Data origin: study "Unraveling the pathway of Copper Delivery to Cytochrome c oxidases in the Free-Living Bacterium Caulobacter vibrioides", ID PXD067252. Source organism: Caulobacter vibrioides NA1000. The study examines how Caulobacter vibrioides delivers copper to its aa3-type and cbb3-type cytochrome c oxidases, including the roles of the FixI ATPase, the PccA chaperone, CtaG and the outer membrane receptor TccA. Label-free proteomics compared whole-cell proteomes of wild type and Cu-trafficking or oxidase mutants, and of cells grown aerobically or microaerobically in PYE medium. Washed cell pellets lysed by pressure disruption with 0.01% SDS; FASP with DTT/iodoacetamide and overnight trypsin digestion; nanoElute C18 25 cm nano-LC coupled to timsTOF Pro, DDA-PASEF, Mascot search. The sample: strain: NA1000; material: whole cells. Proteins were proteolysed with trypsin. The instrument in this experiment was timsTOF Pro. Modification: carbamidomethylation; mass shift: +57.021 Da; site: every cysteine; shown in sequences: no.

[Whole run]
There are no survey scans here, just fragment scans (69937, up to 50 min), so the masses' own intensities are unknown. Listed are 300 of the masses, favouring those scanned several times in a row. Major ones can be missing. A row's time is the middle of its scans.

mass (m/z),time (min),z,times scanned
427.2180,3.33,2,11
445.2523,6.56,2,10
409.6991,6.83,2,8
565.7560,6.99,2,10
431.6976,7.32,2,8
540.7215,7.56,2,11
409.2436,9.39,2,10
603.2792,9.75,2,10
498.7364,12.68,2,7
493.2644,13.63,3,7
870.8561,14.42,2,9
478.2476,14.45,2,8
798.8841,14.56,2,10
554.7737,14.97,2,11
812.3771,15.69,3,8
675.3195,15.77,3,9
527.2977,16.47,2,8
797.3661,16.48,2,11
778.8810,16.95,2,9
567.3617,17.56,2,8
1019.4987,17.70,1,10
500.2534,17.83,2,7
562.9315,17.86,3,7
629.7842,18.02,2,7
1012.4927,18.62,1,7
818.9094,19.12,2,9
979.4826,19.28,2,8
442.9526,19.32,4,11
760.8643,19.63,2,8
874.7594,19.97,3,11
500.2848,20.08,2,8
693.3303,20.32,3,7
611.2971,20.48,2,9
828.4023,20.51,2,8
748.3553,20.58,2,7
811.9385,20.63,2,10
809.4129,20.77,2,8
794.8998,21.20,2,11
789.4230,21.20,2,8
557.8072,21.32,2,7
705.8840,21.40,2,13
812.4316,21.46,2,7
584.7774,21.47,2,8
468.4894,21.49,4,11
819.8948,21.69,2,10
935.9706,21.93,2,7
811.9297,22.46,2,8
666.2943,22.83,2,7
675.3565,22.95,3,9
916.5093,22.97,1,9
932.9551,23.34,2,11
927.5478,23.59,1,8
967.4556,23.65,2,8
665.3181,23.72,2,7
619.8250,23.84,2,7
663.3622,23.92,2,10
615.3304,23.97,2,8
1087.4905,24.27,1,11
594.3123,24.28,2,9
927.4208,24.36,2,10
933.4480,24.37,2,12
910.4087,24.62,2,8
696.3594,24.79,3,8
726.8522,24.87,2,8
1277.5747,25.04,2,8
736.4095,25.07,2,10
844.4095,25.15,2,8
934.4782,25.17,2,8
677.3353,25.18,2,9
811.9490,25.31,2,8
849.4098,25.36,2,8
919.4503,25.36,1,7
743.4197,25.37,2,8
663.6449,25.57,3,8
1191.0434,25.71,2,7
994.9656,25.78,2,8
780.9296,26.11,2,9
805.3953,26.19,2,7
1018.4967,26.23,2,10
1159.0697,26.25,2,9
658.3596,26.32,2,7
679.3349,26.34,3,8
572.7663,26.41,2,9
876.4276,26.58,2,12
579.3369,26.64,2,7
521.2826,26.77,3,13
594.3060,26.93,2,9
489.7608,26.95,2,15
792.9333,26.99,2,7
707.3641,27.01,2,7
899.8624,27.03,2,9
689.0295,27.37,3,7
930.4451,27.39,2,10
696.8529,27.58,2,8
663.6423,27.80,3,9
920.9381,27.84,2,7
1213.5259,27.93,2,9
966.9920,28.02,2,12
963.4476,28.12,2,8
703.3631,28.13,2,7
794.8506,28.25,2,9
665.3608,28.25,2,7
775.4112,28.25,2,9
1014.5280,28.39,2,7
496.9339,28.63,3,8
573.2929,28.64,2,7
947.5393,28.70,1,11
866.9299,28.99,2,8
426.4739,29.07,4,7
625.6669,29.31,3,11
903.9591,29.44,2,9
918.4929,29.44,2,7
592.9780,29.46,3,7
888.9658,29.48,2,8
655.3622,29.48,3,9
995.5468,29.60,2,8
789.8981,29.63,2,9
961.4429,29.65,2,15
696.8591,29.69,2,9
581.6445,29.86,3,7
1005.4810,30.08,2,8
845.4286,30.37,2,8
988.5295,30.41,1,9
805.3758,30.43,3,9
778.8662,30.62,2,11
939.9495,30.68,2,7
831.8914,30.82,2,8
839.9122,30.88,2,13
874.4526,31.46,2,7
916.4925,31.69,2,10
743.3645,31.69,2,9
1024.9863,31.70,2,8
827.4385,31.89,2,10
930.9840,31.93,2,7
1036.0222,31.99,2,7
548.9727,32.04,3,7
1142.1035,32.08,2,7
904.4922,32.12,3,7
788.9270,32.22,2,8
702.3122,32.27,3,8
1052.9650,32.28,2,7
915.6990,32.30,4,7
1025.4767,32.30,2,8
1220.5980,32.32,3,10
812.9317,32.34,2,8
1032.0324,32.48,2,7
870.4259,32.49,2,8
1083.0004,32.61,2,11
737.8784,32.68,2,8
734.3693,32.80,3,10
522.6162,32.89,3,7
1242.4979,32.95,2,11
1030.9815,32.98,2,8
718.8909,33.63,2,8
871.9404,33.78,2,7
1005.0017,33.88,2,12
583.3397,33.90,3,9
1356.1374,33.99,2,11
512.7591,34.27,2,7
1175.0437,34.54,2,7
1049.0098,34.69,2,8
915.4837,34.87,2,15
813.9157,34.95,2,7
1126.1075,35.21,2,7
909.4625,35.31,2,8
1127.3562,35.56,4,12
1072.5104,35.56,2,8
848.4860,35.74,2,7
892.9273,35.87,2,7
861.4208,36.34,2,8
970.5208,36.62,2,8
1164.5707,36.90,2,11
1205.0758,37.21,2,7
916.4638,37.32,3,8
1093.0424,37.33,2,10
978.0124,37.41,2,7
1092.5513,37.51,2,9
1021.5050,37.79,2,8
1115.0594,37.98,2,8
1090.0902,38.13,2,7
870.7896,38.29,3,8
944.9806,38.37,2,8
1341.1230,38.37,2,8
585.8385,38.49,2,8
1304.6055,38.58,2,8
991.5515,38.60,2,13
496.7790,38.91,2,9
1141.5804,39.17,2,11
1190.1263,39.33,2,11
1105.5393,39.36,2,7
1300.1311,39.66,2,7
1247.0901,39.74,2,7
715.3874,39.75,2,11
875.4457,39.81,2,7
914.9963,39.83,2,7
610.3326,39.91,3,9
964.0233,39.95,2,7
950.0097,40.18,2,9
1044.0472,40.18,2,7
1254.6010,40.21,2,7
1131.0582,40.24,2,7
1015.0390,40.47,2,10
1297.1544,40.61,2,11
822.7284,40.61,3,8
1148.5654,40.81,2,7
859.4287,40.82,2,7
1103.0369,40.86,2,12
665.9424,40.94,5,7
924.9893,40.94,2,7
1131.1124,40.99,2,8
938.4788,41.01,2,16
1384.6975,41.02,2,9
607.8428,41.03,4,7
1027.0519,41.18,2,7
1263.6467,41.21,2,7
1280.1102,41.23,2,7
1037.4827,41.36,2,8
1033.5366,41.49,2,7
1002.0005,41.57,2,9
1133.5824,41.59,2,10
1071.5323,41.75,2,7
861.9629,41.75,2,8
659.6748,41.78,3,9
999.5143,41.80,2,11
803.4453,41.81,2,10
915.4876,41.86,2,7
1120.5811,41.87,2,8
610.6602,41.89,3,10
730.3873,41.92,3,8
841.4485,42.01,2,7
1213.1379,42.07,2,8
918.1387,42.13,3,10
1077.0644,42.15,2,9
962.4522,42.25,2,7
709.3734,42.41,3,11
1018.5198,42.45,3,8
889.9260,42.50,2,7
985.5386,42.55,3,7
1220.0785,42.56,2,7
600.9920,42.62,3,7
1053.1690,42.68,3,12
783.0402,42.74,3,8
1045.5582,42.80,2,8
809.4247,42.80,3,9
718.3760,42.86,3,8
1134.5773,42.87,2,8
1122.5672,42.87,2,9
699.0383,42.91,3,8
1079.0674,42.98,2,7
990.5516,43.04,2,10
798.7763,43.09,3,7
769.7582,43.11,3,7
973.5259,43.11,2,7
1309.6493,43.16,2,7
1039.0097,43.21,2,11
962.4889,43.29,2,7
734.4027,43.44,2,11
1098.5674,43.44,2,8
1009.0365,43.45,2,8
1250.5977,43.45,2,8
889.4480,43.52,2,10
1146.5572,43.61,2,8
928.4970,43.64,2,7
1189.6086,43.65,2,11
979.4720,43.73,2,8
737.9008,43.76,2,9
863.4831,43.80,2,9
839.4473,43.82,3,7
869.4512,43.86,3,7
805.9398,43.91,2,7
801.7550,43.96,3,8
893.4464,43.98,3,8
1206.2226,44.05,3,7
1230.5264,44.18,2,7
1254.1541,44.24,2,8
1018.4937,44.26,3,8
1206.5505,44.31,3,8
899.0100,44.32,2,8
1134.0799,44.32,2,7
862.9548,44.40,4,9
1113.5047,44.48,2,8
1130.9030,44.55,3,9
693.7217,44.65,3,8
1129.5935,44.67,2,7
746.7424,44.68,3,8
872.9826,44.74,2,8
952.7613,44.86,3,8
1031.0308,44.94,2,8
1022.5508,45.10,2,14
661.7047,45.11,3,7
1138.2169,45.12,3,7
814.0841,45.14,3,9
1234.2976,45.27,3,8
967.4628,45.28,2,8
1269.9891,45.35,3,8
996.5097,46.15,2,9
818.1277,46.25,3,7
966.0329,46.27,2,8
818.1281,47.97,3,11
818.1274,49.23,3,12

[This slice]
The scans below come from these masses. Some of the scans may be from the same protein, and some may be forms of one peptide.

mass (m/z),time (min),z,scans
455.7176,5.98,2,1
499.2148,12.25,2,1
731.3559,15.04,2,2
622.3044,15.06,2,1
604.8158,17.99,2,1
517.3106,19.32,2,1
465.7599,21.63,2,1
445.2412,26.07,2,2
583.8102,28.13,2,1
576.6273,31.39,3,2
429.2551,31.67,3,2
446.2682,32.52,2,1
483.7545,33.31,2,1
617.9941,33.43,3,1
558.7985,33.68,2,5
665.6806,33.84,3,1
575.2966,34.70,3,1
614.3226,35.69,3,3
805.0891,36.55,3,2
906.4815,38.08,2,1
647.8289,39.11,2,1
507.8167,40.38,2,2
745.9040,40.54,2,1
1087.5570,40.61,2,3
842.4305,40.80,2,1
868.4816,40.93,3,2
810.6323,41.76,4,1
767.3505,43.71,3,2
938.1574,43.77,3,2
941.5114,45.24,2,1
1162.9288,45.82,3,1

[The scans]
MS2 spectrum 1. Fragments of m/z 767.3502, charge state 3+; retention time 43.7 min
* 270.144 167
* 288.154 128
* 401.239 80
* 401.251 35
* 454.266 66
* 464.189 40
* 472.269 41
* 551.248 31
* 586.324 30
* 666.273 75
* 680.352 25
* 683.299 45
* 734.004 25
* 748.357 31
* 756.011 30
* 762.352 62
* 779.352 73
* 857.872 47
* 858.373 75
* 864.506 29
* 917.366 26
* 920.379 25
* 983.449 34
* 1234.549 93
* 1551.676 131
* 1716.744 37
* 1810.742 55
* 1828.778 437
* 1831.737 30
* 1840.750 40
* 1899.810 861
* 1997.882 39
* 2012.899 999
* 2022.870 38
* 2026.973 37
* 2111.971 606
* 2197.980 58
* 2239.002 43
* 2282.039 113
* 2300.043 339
Fragment matches:
551.248: y5+
666.273: y6+
779.352: y7+
983.449: y9+
1234.549: y11+
683.299: y12++
1551.676: y13+
857.872: y14++
1828.778: y15+
1899.810: y16+
2012.899: y17+
2111.971: y18+
288.154: b3+
401.239: b4+
586.324: b6+
270.144: b3-H2O+
454.266: b5-H2O+
2300.043: precursor+
464.189: internal NYW
858.373: y14++ isotope
Best candidate: TSVLANYWMHNGFLDMSGEK
Reliability: 99%
Runners-up: none found
Source protein: Cysteine--tRNA ligase (cysS, B8GZS3)

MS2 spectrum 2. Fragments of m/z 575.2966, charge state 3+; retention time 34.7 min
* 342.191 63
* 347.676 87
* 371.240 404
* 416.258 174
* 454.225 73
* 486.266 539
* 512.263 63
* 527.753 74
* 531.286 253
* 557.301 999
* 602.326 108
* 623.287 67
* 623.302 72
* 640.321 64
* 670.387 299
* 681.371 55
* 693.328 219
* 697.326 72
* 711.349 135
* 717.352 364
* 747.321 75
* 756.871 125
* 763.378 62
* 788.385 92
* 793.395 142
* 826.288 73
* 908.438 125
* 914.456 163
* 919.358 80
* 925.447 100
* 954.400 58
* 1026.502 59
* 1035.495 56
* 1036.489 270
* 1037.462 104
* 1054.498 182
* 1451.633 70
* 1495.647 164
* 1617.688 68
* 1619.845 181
Fragment matches:
371.240: y3+
486.266: y4+
557.301: y5+
670.387: y6+
914.456: y8+
512.263: b4+
640.321: b5+
711.349: b6+
925.447: b8+
1054.498: b9+
527.753: b9++
623.287: b5-NH3+
347.676: b6-NH3++
793.395: b7-NH3+
908.438: b8-NH3+
454.225: b8-H2O++
1036.489: b9-H2O+
1037.462: b9-NH3+
1026.502: a9+
Best candidate: QVFHQAVDELADVPR
Reliability: 99%
Runners-up: none found
Source protein: Organic solvent resistance transport system Ttg2D protein (CCNA_03807, A0A0H3CD94)

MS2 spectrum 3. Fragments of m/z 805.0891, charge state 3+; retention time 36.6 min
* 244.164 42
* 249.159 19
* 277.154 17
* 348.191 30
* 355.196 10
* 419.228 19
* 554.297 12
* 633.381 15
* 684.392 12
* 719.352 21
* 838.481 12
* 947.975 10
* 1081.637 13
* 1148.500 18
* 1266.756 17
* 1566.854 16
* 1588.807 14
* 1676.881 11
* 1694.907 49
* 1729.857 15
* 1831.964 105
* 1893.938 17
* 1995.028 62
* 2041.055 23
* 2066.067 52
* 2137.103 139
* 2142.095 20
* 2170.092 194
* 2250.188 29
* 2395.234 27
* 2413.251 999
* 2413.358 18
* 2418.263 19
Fragment matches:
244.164: y2+
684.392: y6+
1081.637: y10+
633.381: y12++
1566.854: y15+
1694.907: y16+
1831.964: y17+
1995.028: y18+
2066.067: y19+
2137.103: y20+
2250.188: y21+
277.154: b2+
348.191: b3+
419.228: b4+
719.352: b6+
1148.500: b10+
1729.857: b16+
2041.055: b19+
2170.092: b20+
355.196: y3-H2O+
1676.881: y16-H2O+
249.159: a2+
2142.095: a20+
2413.251: precursor+
Best candidate: YLAAYHQDADALGALRPTLEPK
Reliability: 99%
Runners-up: none found
Source protein: Cysteine--tRNA ligase (cysS, B8GZS3)

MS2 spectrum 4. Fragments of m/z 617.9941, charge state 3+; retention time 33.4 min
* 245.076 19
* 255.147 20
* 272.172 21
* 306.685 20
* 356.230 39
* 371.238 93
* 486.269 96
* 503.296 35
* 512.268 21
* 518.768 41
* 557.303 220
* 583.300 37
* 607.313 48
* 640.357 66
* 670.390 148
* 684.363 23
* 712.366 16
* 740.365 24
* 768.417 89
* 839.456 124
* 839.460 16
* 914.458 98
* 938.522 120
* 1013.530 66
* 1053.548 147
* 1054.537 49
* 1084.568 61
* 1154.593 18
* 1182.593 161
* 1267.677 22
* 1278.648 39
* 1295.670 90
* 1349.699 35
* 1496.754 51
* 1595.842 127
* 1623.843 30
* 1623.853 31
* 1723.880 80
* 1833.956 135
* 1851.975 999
Against scan 2, this peptide measures about 128.09 Da heavier. The peaks in common include that scan's y3+, y4+, y5+, y6+ and y8+. Moved by the same mass: scan 2's b4+ to 640.357 (b5+ here), b5+ to 768.417 (b6+ here), b6+ to 839.456 (b7+ here), b8+ to 1053.548 (b9+ here), b9+ to 1182.593 (b10+ here).
Fragment matches:
272.172: y2+
371.238: y3+
486.269: y4+
557.303: y5+
670.390: y6+
914.458: y8+
1013.530: y9+
1084.568: y10+
1349.699: y12+
1496.754: y13+
1723.880: y15+
356.230: b3+
503.296: b4+
640.357: b5+
768.417: b6+
839.456: b7+
938.522: b8+
1053.548: b9+
1182.593: b10+
1295.670: b11+
255.147: y2-NH3+
740.365: y13-NH3++
518.768: b9-NH3++
1278.648: b11-NH3+
1154.593: a10+
1267.677: a11+
1851.975: precursor+
245.076: internal DE
Best candidate: KQVFHQAVDELADVPR
Reliability: 99%
Runners-up: none found
Source protein: Organic solvent resistance transport system Ttg2D protein (CCNA_03807, A0A0H3CD94)

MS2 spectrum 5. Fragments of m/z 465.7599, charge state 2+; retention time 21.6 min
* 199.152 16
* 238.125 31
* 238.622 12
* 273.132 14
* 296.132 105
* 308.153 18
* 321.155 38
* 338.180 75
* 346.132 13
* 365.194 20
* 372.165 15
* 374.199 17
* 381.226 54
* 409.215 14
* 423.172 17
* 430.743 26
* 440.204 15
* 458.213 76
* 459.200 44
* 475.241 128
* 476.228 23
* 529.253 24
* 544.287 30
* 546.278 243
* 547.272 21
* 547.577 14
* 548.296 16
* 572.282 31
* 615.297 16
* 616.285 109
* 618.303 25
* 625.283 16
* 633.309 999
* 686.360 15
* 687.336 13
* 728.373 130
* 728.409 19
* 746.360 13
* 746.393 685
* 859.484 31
Fragment matches:
338.180: y2+
475.241: y3+
546.278: y4+
633.309: y5+
746.393: y6+
859.484: y7+
321.155: y2-NH3+
458.213: y3-NH3+
529.253: y4-NH3+
615.297: y5-H2O+
616.285: y5-NH3+
308.153: y5-H2O++
296.132: internal SAH
372.165: internal AHY
459.200: internal SAHY
Best candidate: ALLSAHYR
Reliability: 99%
Runners-up: none found
Source protein: Cysteine--tRNA ligase (cysS, B8GZS3)

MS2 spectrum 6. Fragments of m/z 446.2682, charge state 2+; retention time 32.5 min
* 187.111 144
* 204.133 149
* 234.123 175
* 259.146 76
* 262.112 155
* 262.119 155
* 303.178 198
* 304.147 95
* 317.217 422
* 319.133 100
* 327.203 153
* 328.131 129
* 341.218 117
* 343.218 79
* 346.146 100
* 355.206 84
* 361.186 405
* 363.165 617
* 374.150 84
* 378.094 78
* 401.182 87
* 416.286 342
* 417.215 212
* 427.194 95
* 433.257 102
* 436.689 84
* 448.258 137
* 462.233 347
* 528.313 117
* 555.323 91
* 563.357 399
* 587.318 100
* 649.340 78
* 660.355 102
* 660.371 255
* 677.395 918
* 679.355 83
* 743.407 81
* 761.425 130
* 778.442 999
Fragment matches:
204.133: y2+
317.217: y3+
416.286: y4+
563.357: y5+
677.395: y6+
778.442: y7+
660.371: y6-NH3+
234.123: internal NF-CO
262.119: internal NF
361.186: internal NFV
363.165: internal TNF
462.233: internal TNFV
Best candidate: ITNFVLGK
Reliability: 99%
Runners-up: none found
Source protein: Organic solvent resistance transport system Ttg2D protein (CCNA_03807, A0A0H3CD94)

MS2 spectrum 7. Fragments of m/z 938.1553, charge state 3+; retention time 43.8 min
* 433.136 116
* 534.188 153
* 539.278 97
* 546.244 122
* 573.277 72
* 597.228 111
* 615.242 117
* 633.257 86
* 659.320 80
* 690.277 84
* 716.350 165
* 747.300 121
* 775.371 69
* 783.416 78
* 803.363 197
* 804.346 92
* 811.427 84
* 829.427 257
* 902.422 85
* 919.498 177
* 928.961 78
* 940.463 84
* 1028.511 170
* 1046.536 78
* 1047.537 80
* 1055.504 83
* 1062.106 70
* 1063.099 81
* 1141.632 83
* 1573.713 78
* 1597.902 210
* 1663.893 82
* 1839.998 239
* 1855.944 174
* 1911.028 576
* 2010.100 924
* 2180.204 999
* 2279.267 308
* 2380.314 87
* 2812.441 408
Fragment matches:
1597.902: y15+
1839.998: y17+
1911.028: y18+
2010.100: y19+
1062.106: y20++
2180.204: y21+
2279.267: y22+
2380.314: y23+
433.136: b4+
534.188: b5+
633.257: b6+
690.277: b7+
803.363: b8+
902.422: b9+
615.242: b6-H2O+
775.371: a8+
2812.441: precursor+
Best candidate: MDGETVGIVANQPQVLAGVLDIDSSRK
Reliability: 90%
Runners-up: none found
Source protein: Propionyl-CoA carboxylase beta chain (CCNA_02054, A0A0H3CB02)

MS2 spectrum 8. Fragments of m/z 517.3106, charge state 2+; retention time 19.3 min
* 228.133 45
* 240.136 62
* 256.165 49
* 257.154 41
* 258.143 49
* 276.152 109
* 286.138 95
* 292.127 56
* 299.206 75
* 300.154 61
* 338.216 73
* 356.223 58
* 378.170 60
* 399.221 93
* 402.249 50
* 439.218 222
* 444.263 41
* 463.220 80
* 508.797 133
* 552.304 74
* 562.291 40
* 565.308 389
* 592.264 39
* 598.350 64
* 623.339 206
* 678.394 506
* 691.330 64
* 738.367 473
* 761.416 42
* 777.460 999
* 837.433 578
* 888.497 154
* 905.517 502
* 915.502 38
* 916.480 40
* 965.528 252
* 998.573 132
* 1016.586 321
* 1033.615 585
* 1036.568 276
Fragment matches:
402.249: y3+
565.308: y4+
678.394: y5+
777.460: y6+
905.517: y7+
356.223: b3+
888.497: y7-NH3+
240.136: b2-NH3+
338.216: b3-H2O+
508.797: precursor-NH3++
1033.615: precursor+
228.133: internal QV
292.127: internal YQ
Best candidate: KQVIYQVR
Reliability: 99%
Runners-up: none found
Source protein: O-antigen polymerase (CCNA_00164, A0A0H3C5B6)

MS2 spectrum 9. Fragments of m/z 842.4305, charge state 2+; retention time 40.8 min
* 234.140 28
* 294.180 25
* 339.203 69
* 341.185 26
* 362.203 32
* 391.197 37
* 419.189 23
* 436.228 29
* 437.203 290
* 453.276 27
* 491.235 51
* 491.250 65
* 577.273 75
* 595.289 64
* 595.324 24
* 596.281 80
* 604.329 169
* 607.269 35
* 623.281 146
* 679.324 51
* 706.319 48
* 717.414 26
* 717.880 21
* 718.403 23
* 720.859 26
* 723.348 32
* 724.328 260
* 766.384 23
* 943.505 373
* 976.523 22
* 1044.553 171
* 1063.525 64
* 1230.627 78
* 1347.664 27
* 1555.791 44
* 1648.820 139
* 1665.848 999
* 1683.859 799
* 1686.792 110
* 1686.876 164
Fragment matches:
362.203: y3+
491.250: y4+
604.329: y5+
717.414: y6+
943.505: y8+
1044.553: y9+
1230.627: y10+
1555.791: y13+
339.203: b3+
720.859: y12-H2O++
437.203: b4-NH3+
623.281: b5-NH3+
723.348: b6-H2O+
724.328: b6-NH3+
1063.525: b9-NH3+
1683.859: precursor+
Best candidate: QPLDWTPELLEQSK
Reliability: 99%
Runners-up: none found
Source protein: Cysteine--tRNA ligase (cysS, B8GZS3)

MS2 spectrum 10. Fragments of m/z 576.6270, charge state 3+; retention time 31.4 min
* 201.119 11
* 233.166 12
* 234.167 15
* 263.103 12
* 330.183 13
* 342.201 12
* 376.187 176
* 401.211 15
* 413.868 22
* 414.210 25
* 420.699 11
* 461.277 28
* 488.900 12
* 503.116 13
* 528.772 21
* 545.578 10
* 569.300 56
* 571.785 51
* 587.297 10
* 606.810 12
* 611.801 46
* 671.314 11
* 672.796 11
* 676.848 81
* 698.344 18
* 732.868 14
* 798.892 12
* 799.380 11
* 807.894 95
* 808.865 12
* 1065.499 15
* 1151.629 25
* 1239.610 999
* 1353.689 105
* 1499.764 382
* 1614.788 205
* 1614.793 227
Fragment matches:
401.211: y3+
569.300: y5+
698.344: y6+
571.785: y10++
1239.610: y11+
676.848: y12++
1499.764: y13+
1614.788: y14+
807.894: y14++
376.187: b3+
611.801: y11-NH3++
798.892: y14-H2O++
799.380: y14-NH3++
263.103: internal DF
671.314: internal PSSNRE
Best candidate: IDFLPSSNREPAPER
Reliability: 99%
Runners-up: none found
Source protein: Propionyl-CoA carboxylase beta chain (CCNA_02054, A0A0H3CB02)

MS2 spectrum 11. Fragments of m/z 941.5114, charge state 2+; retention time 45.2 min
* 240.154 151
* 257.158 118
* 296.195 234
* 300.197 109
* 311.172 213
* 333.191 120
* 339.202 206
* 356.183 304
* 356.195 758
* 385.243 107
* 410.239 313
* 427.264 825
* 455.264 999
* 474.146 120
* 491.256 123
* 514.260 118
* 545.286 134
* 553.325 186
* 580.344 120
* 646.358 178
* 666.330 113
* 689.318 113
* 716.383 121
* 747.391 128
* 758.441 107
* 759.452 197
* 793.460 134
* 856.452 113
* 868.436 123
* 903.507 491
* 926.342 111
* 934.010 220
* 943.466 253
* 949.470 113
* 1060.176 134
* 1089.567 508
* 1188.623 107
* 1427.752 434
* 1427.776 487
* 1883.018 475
Fragment matches:
333.191: y3+
646.358: y6+
747.391: y7+
903.507: y9+
1089.567: y10+
545.286: y10++
1188.623: y11+
1427.752: y14+
856.452: y18++
356.195: b5+
455.264: b6+
793.460: b10+
427.264: a6+
311.172: internal GGVP
339.202: internal VPAA
Best candidate: AVAGGVPAAVWGVTAELSAR
Reliability: 90%
Runners-up: none found
Source protein: Glutamate-1-semialdehyde 2,1-aminomutase (CCNA_03241, A0A0H3CCT4)

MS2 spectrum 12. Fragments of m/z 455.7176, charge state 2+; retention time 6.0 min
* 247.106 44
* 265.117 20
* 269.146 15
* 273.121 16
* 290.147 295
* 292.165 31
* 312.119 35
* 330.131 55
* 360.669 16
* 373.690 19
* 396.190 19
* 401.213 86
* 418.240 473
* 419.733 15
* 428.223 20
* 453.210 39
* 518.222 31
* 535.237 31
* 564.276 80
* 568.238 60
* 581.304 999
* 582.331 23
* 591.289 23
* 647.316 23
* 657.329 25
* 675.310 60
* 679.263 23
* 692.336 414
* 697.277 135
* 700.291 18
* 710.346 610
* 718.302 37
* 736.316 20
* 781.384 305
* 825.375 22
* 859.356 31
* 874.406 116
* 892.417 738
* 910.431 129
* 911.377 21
Fragment matches:
290.147: y2+
418.240: y3+
581.304: y4+
710.346: y5+
781.384: y6+
330.131: b3+
736.316: b6+
273.121: y2-NH3+
401.213: y3-NH3+
564.276: y4-NH3+
692.336: y5-H2O+
312.119: b3-H2O+
718.302: b6-H2O+
910.431: precursor+
292.165: internal YK
Best candidate: EAEYKDR
Reliability: 99%
Runners-up: none found
Source protein: Propionyl-CoA carboxylase beta chain (CCNA_02054, A0A0H3CB02)

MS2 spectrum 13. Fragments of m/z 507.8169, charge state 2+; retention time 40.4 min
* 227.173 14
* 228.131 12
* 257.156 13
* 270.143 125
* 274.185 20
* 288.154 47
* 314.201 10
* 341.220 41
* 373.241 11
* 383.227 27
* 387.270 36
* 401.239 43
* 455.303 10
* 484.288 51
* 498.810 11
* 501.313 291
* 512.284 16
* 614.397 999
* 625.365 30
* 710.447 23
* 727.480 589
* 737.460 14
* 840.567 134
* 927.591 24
Fragment matches:
274.185: y2+
387.270: y3+
501.313: y4+
614.397: y5+
727.480: y6+
840.567: y7+
927.591: y8+
288.154: b3+
401.239: b4+
484.288: y4-NH3+
710.447: y6-NH3+
270.143: b3-H2O+
383.227: b4-H2O+
373.241: a4+
498.810: precursor-H2O++
227.173: internal LI
341.220: internal ILN
Best candidate: SSLILNLVR
Reliability: 99%
Runners-up: none found
Source protein: O-antigen polymerase (CCNA_00164, A0A0H3C5B6)

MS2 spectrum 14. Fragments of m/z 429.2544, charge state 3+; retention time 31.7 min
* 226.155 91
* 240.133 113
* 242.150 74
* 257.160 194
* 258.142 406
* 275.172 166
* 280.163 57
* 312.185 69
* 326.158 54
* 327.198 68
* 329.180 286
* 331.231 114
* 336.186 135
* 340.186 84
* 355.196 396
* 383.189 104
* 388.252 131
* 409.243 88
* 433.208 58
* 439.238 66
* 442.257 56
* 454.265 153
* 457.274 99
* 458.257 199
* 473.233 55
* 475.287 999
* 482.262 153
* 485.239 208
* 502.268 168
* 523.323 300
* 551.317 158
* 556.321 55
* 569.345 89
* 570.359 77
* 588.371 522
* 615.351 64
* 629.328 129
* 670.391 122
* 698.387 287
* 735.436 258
Fragment matches:
275.172: y2+
388.252: y3+
475.287: y4+
588.371: y5+
735.436: y6+
226.155: b2+
355.196: b3+
551.317: b5+
698.387: b6+
257.160: y2-H2O+
258.142: y2-NH3+
457.274: y4-H2O+
458.257: y4-NH3+
570.359: y5-H2O+
409.243: y7-NH3++
327.198: a3+
523.323: a5+
670.391: a6+
242.150: internal IQ
329.180: internal SIQ
454.265: internal KEPV
Best candidate: PKEPVFISIQK
Reliability: 99%
Runners-up: none found
Source protein: ExbD-family protein (CCNA_00324, A0A0H3C4A4)

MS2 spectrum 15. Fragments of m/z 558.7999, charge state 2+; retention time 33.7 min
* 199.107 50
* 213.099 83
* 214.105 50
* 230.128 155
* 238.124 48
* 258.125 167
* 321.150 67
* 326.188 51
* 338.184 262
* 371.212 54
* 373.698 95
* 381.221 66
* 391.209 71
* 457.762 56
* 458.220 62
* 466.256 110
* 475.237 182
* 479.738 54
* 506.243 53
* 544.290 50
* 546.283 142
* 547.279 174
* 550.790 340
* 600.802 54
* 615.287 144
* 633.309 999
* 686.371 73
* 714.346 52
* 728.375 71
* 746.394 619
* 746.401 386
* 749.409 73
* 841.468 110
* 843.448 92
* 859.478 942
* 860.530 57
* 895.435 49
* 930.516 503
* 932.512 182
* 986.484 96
Against scan 5, the neutral mass is about 186.08 Da heavier. Shared peaks include scan 5's y2+, y3+, y4+, y5+, y6+ and y7+.
Fragment matches:
338.184: y2+
475.237: y3+
546.283: y4+
633.309: y5+
746.394: y6+
373.698: y6++
859.478: y7+
930.516: y8+
258.125: b2+
371.212: b3+
321.150: y2-NH3+
458.220: y3-NH3+
728.375: y6-H2O+
841.468: y7-H2O+
230.128: a2+
Best candidate: WALLSAHYR
Reliability: 99%
Runners-up: none found
Source protein: Cysteine--tRNA ligase (cysS, B8GZS3)

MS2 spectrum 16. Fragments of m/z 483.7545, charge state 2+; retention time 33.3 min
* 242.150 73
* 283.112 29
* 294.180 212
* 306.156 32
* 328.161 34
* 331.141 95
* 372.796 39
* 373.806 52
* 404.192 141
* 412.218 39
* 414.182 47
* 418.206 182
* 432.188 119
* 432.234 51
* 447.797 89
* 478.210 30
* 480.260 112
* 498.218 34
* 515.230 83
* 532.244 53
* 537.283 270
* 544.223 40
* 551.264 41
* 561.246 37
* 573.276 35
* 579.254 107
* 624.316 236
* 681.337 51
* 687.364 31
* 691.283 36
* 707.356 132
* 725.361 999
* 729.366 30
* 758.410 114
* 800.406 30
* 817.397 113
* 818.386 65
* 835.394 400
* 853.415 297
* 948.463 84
Fragment matches:
294.180: y2+
480.260: y3+
537.283: y4+
624.316: y5+
725.361: y6+
853.415: y7+
242.150: b2+
707.356: y6-H2O+
418.206: y7-H2O++
412.218: b4-H2O+
331.141: internal SGW
432.188: internal TSGW
478.210: internal SGWF
Best candidate: LQTSGWFK
Reliability: 99%
Runners-up: none found
Source protein: ExbD-family protein (CCNA_00324, A0A0H3C4A4)

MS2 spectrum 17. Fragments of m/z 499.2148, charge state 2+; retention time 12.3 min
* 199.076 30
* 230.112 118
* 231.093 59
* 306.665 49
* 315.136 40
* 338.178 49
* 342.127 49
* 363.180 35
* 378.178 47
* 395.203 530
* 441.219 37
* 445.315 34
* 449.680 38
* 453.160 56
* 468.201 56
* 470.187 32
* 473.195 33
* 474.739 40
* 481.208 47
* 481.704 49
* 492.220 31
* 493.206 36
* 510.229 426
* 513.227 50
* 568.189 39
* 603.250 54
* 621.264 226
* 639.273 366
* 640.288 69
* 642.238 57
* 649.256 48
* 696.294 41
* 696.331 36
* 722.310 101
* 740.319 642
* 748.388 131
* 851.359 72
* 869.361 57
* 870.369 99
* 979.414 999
Fragment matches:
338.178: y2+
395.203: y3+
510.229: y4+
639.273: y5+
740.319: y6+
869.361: y7+
378.178: y3-NH3+
492.220: y4-H2O+
493.206: y4-NH3+
621.264: y5-H2O+
722.310: y6-H2O+
851.359: y7-H2O+
342.127: b3-NH3+
470.187: b4-H2O+
642.238: b6-H2O+
230.112: a2+
Best candidate: QETEDGYR
Reliability: 99%
Runners-up: none found
Source protein: Uncharacterized protein (CCNA_03216, A0A0H3CB22)

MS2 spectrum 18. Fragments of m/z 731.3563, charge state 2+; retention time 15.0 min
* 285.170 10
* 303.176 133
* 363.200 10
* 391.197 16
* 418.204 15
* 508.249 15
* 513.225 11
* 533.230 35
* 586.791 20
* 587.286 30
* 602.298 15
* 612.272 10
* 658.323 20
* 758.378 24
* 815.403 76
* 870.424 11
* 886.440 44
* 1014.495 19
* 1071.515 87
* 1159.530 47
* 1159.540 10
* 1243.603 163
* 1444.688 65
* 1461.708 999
Fragment matches:
303.176: y2+
418.204: y3+
533.230: y4+
758.378: y6+
815.403: y7+
886.440: y8+
1014.495: y9+
1071.515: y10+
586.791: y11++
1243.603: y12+
391.197: b4+
1159.540: b12+
363.200: a4+
1461.708: precursor+
Best candidate: FAATGQAGPKDDQR
Reliability: 99%
Runners-up: none found
Source protein: ExbD-family protein (CCNA_00324, A0A0H3C4A4)

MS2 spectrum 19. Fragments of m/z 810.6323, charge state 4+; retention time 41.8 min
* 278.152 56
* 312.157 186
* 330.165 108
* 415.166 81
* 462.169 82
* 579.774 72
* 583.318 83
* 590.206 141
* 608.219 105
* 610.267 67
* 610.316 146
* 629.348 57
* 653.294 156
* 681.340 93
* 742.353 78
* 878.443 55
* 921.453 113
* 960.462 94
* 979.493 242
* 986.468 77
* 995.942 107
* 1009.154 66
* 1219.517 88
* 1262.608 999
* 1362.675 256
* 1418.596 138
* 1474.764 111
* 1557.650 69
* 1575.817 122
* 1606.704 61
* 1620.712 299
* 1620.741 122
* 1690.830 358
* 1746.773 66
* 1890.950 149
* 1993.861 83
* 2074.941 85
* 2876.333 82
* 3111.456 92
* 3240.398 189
Fragment matches:
278.152: y2+
653.294: y5+
979.493: y8+
1262.608: y11+
681.340: y12++
1474.764: y13+
1575.817: y14+
1690.830: y15+
1890.950: y17+
2876.333: y25+
608.219: b5+
2074.941: b18+
590.206: b5-H2O+
1418.596: b12-H2O+
312.157: internal LDT-H2O
330.165: internal LDT
610.316: internal PADPTK
742.353: internal PLRDEM
Best candidate: ESFDEPLRDEMSLDTLVPADPTKPYDMK
Reliability: 90%
Runners-up: none found
Source protein: Propionyl-CoA carboxylase beta chain (CCNA_02054, A0A0H3CB02)

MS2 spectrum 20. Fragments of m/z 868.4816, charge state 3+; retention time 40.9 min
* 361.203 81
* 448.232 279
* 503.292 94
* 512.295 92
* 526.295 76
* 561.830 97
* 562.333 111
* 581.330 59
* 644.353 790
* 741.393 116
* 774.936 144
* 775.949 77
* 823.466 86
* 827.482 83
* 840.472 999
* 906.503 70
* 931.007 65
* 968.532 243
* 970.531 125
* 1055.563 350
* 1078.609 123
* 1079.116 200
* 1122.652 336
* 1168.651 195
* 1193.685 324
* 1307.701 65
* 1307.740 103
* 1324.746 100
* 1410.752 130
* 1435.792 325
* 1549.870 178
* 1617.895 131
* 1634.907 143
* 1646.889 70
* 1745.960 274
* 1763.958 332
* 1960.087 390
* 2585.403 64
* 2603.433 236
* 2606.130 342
Fragment matches:
361.203: y2+
448.232: y3+
644.353: y5+
840.472: y7+
968.532: y8+
1055.563: y9+
1168.651: y10+
1410.752: y13+
741.393: y14++
823.466: b8+
512.295: b10++
1122.652: b11+
561.830: b11++
1193.685: b12+
1307.740: b14+
1435.792: b15+
774.936: b16++
1763.958: b18+
931.007: b19++
1960.087: b20+
1078.609: b22++
906.503: b9-H2O+
503.292: b10-H2O++
1617.895: b17-H2O+
1745.960: b18-H2O+
2603.433: precursor+
581.330: internal PGDVIV
562.333: b11++ isotope
1079.116: b22++ isotope
Best candidate: KPGDVIVNTVVAGGQLSQPVPVSWR
Reliability: 99%
Runners-up: none found
Source protein: Organic solvent resistance transport system Ttg2D protein (CCNA_03807, A0A0H3CD94)

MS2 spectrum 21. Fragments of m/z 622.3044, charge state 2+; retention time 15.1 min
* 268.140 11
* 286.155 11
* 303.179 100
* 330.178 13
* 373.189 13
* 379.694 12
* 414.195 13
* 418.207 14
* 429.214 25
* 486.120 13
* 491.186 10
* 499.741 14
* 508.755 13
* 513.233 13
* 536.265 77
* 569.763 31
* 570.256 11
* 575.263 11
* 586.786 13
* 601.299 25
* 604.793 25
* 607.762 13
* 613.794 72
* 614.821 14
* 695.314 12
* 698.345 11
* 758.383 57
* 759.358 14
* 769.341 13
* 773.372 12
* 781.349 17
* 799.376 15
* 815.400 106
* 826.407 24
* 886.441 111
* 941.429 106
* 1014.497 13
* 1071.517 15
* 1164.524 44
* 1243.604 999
Compared with scan 18, the neutral mass is about 218.10 Da lighter. The peaks in common include that scan's y2+, y3+, y6+, y7+, y8+, y9+, y10+ and y11++. Moved by the same mass: scan 18's b12+ to 941.429 (b10+ here).
Fragment matches:
303.179: y2+
418.207: y3+
758.383: y6+
379.694: y6++
815.400: y7+
886.441: y8+
1014.497: y9+
1071.517: y10+
536.265: y10++
586.786: y11++
429.214: b5+
826.407: b9+
941.429: b10+
286.155: y2-NH3+
613.794: precursor-NH3++
1243.604: precursor+
Best candidate: ATGQAGPKDDQR
Reliability: 99%
Runners-up: none found
Source protein: ExbD-family protein (CCNA_00324, A0A0H3C4A4)

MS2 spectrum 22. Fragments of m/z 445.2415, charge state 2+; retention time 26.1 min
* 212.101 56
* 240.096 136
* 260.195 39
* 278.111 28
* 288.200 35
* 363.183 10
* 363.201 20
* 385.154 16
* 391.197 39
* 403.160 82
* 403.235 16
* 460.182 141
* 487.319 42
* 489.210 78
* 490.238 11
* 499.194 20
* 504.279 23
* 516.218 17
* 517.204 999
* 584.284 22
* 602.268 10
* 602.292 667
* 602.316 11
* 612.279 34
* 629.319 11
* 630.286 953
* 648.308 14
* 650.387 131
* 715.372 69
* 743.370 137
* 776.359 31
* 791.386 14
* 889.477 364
Fragment matches:
260.195: y2+
487.319: y5+
650.387: y6+
240.096: b2+
403.160: b3+
460.182: b4+
517.204: b5+
630.286: b6+
743.370: b7+
385.154: b3-H2O+
499.194: b5-H2O+
612.279: b6-H2O+
212.101: a2+
489.210: a5+
602.292: a6+
715.372: a7+
889.477: precursor+
278.111: internal YGG
391.197: internal YGGL
Best candidate: QE(-h2o)YGGLIK
Reliability: 85%
Runners-up: none found
Source protein: Propionyl-CoA carboxylase beta chain (CCNA_02054, A0A0H3CB02)

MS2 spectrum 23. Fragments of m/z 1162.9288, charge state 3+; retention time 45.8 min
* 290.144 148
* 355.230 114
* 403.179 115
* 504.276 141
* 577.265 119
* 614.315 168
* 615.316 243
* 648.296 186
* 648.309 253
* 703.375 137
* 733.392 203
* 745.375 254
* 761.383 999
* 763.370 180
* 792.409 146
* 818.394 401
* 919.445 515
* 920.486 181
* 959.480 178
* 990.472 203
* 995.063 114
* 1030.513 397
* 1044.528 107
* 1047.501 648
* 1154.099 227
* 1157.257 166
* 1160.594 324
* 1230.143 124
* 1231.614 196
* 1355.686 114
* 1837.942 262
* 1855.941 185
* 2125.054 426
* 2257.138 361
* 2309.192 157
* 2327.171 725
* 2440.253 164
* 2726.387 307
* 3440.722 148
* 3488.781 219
Fragment matches:
290.144: y2+
504.276: y4+
703.375: y6+
818.394: y7+
919.445: y8+
990.472: y9+
1047.501: y10+
1160.594: y11+
1231.614: y12+
2726.387: y28+
577.265: b6+
648.296: b7+
761.383: b8+
959.480: b10+
1030.513: b11+
1855.941: b20+
2327.171: b25+
2440.253: b26+
1837.942: b20-H2O+
2125.054: b23-H2O+
2309.192: b25-H2O+
1157.257: precursor-NH3+++
403.179: internal SSVE
Best candidate: FGGDLSALPTAPAEALASSVETGLAIGATDQATLDR
Reliability: 90%
Runners-up: none found
Source protein: O-antigen polymerase (CCNA_00164, A0A0H3C5B6)

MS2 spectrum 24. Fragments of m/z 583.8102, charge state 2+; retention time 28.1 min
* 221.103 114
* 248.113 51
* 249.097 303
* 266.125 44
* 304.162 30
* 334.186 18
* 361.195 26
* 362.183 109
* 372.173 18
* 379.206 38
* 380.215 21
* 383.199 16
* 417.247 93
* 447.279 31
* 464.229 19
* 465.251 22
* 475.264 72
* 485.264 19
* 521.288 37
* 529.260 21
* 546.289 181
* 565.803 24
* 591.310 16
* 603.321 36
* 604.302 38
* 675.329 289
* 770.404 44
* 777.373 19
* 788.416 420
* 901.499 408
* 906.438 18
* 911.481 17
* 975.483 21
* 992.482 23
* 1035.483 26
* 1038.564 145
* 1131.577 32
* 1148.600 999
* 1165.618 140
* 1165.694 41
Fragment matches:
304.162: y2+
417.247: y3+
546.289: y4+
675.329: y5+
788.416: y6+
901.499: y7+
1038.564: y8+
266.125: b2+
379.206: b3+
529.260: y4-NH3+
770.404: y6-H2O+
248.113: b2-H2O+
249.097: b2-NH3+
361.195: b3-H2O+
362.183: b3-NH3+
475.264: b4-NH3+
603.321: b5-H2O+
975.483: b8-NH3+
485.264: internal ILEE
Best candidate: QHILEELER
Reliability: 99%
Runners-up: none found
Source protein: Propionyl-CoA carboxylase beta chain (CCNA_02054, A0A0H3CB02)

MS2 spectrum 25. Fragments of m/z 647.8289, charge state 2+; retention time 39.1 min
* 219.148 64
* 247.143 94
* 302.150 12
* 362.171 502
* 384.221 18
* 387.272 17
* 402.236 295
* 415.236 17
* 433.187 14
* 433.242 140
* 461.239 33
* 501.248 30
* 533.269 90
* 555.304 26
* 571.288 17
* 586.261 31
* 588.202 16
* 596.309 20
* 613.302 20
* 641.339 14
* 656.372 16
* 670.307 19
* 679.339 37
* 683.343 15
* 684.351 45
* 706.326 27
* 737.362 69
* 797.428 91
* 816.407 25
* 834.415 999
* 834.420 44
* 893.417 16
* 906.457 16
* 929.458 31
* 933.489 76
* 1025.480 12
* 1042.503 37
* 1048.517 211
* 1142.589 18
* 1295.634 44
Fragment matches:
402.236: y4+
533.269: y5+
737.362: y7+
834.420: y8+
933.489: y9+
1048.517: y10+
247.143: b2+
362.171: b3+
461.239: b4+
893.417: b8+
384.221: y4-H2O+
816.407: y8-H2O+
219.148: a2+
433.242: a4+
302.150: internal PGF
433.187: internal PGFM
Best candidate: FVDVPGFMPGTK
Reliability: 99%
Runners-up: none found
Source protein: Propionyl-CoA carboxylase beta chain (CCNA_02054, A0A0H3CB02)

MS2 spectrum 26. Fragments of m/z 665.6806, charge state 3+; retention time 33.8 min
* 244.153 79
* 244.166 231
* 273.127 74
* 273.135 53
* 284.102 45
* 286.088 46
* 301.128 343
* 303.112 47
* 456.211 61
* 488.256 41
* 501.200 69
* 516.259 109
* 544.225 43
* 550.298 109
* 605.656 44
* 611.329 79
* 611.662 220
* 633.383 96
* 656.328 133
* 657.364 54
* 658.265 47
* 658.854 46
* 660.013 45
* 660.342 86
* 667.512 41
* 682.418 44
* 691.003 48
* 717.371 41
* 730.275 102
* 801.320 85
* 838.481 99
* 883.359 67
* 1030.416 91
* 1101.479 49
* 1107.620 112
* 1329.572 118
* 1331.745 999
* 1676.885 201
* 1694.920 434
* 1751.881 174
Relative to scan 3, the neutral mass is about 418.23 Da lighter. Shared peaks include that scan's y2+, y12++ and y16+. Shifted by that mass: that scan's b6+ to 301.128 (b2+ here), b10+ to 730.275 (b6+ here), b20+ to 1751.881 (b16+ here).
Fragment matches:
244.166: y2+
633.383: y12++
1694.920: y16+
611.329: y17+++
301.128: b2+
544.225: b4+
730.275: b6+
801.320: b7+
656.328: b12++
1751.881: b16+
1676.885: y16-H2O+
273.135: a2+
660.013: precursor-NH3+++
660.342: precursor-NH3+++ isotope
Best candidate: YHQDADALGALRPTLEPK
Reliability: 85%
Runners-up: none found
Source protein: Cysteine--tRNA ligase (cysS, B8GZS3)

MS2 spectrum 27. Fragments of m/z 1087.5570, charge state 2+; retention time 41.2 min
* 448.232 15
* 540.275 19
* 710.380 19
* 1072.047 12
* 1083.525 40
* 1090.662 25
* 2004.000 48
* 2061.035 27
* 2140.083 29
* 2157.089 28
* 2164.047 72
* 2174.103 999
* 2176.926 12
Fragment matches:
448.232: y4+
2004.000: y21+
540.275: b6+
710.380: b8+
2174.103: precursor+
Best candidate: IGPGQSGIGTTLSGNALAMAAMR
Reliability: 60%
Runners-up: none found
Source protein: Glutamate-1-semialdehyde 2,1-aminomutase (CCNA_03241, A0A0H3CCT4), if the peptide is right

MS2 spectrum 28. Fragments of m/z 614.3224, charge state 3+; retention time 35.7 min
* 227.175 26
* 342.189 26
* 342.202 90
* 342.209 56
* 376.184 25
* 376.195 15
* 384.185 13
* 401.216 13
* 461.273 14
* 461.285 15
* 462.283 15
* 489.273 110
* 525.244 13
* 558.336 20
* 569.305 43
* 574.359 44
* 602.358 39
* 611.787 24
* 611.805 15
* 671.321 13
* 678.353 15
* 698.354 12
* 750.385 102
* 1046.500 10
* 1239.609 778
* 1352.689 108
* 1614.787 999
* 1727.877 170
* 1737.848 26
Against scan 10, the neutral mass is about 113.09 Da heavier. Shared peaks include that scan's y3+, y5+, y6+, y11+ and y14+. Shifted by that mass: that scan's b3+ to 489.273 (b4+ here).
Fragment matches:
401.216: y3+
569.305: y5+
698.354: y6+
1239.609: y11+
1352.689: y12+
750.385: y13++
1614.787: y14+
1727.877: y15+
227.175: b2+
342.202: b3+
489.273: b4+
602.358: b5+
384.185: y3-NH3+
611.787: y11-NH3++
574.359: a5+
Best candidate: LIDFLPSSNREPAPER
Reliability: 99%
Runners-up: none found
Source protein: Propionyl-CoA carboxylase beta chain (CCNA_02054, A0A0H3CB02)

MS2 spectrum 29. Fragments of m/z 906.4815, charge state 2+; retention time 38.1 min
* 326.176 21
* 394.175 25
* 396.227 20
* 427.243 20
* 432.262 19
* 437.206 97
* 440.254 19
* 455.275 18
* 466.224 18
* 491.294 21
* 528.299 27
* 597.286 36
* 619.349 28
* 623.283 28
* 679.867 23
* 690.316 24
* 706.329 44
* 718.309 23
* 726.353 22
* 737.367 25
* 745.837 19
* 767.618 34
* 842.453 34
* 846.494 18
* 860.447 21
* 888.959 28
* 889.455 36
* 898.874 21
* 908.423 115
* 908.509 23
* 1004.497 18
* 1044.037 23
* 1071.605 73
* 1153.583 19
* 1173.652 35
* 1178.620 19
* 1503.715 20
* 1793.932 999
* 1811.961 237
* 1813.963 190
Fragment matches:
619.349: y5+
1071.605: y9+
679.867: y11++
842.453: y14++
437.206: b4-NH3+
623.283: b5-NH3+
1811.961: precursor+
Best candidate: QPLDWTPELLEQSKK
Reliability: 90%
Runners-up: none found
Source protein: Cysteine--tRNA ligase (cysS, B8GZS3)

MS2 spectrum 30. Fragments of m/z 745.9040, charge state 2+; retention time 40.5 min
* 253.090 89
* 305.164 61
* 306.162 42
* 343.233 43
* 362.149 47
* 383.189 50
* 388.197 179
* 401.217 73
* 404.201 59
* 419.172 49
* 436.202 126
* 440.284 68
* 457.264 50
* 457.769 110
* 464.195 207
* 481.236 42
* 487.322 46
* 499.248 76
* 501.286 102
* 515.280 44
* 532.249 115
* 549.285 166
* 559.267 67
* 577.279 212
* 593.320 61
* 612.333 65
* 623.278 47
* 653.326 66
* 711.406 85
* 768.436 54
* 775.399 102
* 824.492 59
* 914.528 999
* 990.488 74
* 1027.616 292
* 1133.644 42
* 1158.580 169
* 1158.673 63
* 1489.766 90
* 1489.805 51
Fragment matches:
487.322: y5+
914.528: y10+
457.769: y10++
1027.616: y11+
464.195: b5+
577.279: b6+
559.267: b6-H2O+
436.202: a5+
549.285: a6+
499.248: internal PTASAA
Best candidate: GAGFMLPTASAAIVGK
Reliability: 90%
Runners-up: none found
Source protein: Glutamate-1-semialdehyde 2,1-aminomutase (CCNA_03241, A0A0H3CCT4)

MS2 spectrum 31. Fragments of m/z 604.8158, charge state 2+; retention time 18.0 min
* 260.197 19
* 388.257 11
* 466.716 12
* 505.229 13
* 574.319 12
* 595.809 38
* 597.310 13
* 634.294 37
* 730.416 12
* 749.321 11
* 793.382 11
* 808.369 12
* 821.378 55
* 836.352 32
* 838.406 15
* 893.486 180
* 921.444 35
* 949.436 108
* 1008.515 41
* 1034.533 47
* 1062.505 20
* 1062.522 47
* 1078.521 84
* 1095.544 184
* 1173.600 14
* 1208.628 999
Fragment matches:
260.197: y2+
388.257: y3+
574.319: y5+
730.416: y6+
893.486: y7+
1008.515: y8+
1095.544: y9+
821.378: b7+
949.436: b8+
1062.522: b9+
1078.521: y9-NH3+
793.382: a7+
921.444: a8+
1034.533: a9+
595.809: precursor-H2O++
1208.628: precursor+
Best candidate: ISDYRGEQLK
Reliability: 99%
Runners-up: none found
Source protein: Organic solvent resistance transport system Ttg2D protein (CCNA_03807, A0A0H3CD94)

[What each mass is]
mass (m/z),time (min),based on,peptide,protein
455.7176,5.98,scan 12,EAEYKDR,Propionyl-CoA carboxylase beta chain (A0A0H3CB02)
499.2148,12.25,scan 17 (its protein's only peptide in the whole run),QETEDGYR,Uncharacterized protein (A0A0H3CB22) (rests on one peptide)
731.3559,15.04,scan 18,FAATGQAGPKDDQR,ExbD-family protein (A0A0H3C4A4)
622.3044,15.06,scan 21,ATGQAGPKDDQR,ExbD-family protein (A0A0H3C4A4)
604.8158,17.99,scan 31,ISDYRGEQLK,Organic solvent resistance transport system Ttg2D protein (A0A0H3CD94)
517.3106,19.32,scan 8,KQVIYQVR,O-antigen polymerase (A0A0H3C5B6)
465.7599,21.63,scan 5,ALLSAHYR,cysS
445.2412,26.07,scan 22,QE(-h2o)YGGLIK,Propionyl-CoA carboxylase beta chain (A0A0H3CB02)
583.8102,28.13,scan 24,QHILEELER,Propionyl-CoA carboxylase beta chain (A0A0H3CB02)
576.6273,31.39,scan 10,IDFLPSSNREPAPER,Propionyl-CoA carboxylase beta chain (A0A0H3CB02)
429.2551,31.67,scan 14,PKEPVFISIQK,ExbD-family protein (A0A0H3C4A4)
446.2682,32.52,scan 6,ITNFVLGK,Organic solvent resistance transport system Ttg2D protein (A0A0H3CD94)
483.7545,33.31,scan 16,LQTSGWFK,ExbD-family protein (A0A0H3C4A4)
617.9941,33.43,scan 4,KQVFHQAVDELADVPR,Organic solvent resistance transport system Ttg2D protein (A0A0H3CD94)
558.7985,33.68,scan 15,WALLSAHYR,cysS
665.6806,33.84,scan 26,YHQDADALGALRPTLEPK,cysS
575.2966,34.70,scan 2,QVFHQAVDELADVPR,Organic solvent resistance transport system Ttg2D protein (A0A0H3CD94)
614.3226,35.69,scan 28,LIDFLPSSNREPAPER,Propionyl-CoA carboxylase beta chain (A0A0H3CB02)
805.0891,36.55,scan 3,YLAAYHQDADALGALRPTLEPK,cysS
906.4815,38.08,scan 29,QPLDWTPELLEQSKK,cysS
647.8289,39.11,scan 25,FVDVPGFMPGTK,Propionyl-CoA carboxylase beta chain (A0A0H3CB02)
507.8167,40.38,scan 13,SSLILNLVR,O-antigen polymerase (A0A0H3C5B6)
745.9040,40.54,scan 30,GAGFMLPTASAAIVGK,"Glutamate-1-semialdehyde 2,1-aminomutase (A0A0H3CCT4)"
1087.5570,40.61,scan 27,IGPGQSGIGTTLSGNALAMAAMR (uncertain),"Glutamate-1-semialdehyde 2,1-aminomutase (A0A0H3CCT4), if the peptide is right"
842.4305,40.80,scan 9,QPLDWTPELLEQSK,cysS
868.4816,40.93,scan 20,KPGDVIVNTVVAGGQLSQPVPVSWR,Organic solvent resistance transport system Ttg2D protein (A0A0H3CD94)
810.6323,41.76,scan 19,ESFDEPLRDEMSLDTLVPADPTKPYDMK,Propionyl-CoA carboxylase beta chain (A0A0H3CB02)
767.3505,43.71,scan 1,TSVLANYWMHNGFLDMSGEK,cysS
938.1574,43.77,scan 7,MDGETVGIVANQPQVLAGVLDIDSSRK,Propionyl-CoA carboxylase beta chain (A0A0H3CB02)
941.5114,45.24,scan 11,AVAGGVPAAVWGVTAELSAR,"Glutamate-1-semialdehyde 2,1-aminomutase (A0A0H3CCT4)"
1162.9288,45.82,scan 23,FGGDLSALPTAPAEALASSVETGLAIGATDQATLDR,O-antigen polymerase (A0A0H3C5B6)

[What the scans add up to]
- Scans 1, 3, 5, 9, 15, 26 and 29: 7 peptides of Cysteine--tRNA ligase (cysS, B8GZS3). These scans cover residues 95-116, 250-269 and 294-317 of its 463 residues.
- Scans 2, 4, 6, 20 and 31: 5 peptides of Organic solvent resistance transport system Ttg2D protein (CCNA_03807, A0A0H3CD94). These scans cover residues 73-96, 125-134 and 142-166 of its 220 residues.
- Scans 7, 10, 12, 19, 22, 24, 25 and 28: 8 peptides of Propionyl-CoA carboxylase beta chain (CCNA_02054, A0A0H3CB02). These scans cover residues 2-10, 241-284, 314-340, 358-377 and 454-460 of its 510 residues.
- Scans 8, 13 and 23: 3 peptides of O-antigen polymerase (CCNA_00164, A0A0H3C5B6). These scans cover residues 127-135, 483-518 and 591-598 of its 641 residues.
- Scans 11 and 30: 2 peptides of Glutamate-1-semialdehyde 2,1-aminomutase (CCNA_03241, A0A0H3CCT4). These scans cover residues 120-135 and 299-318 of its 466 residues. Scan 27 may belong here too.
- Scans 14, 16, 18 and 21: 4 peptides of ExbD-family protein (CCNA_00324, A0A0H3C4A4). These scans cover residues 68-78, 102-115 and 136-143 of its 152 residues.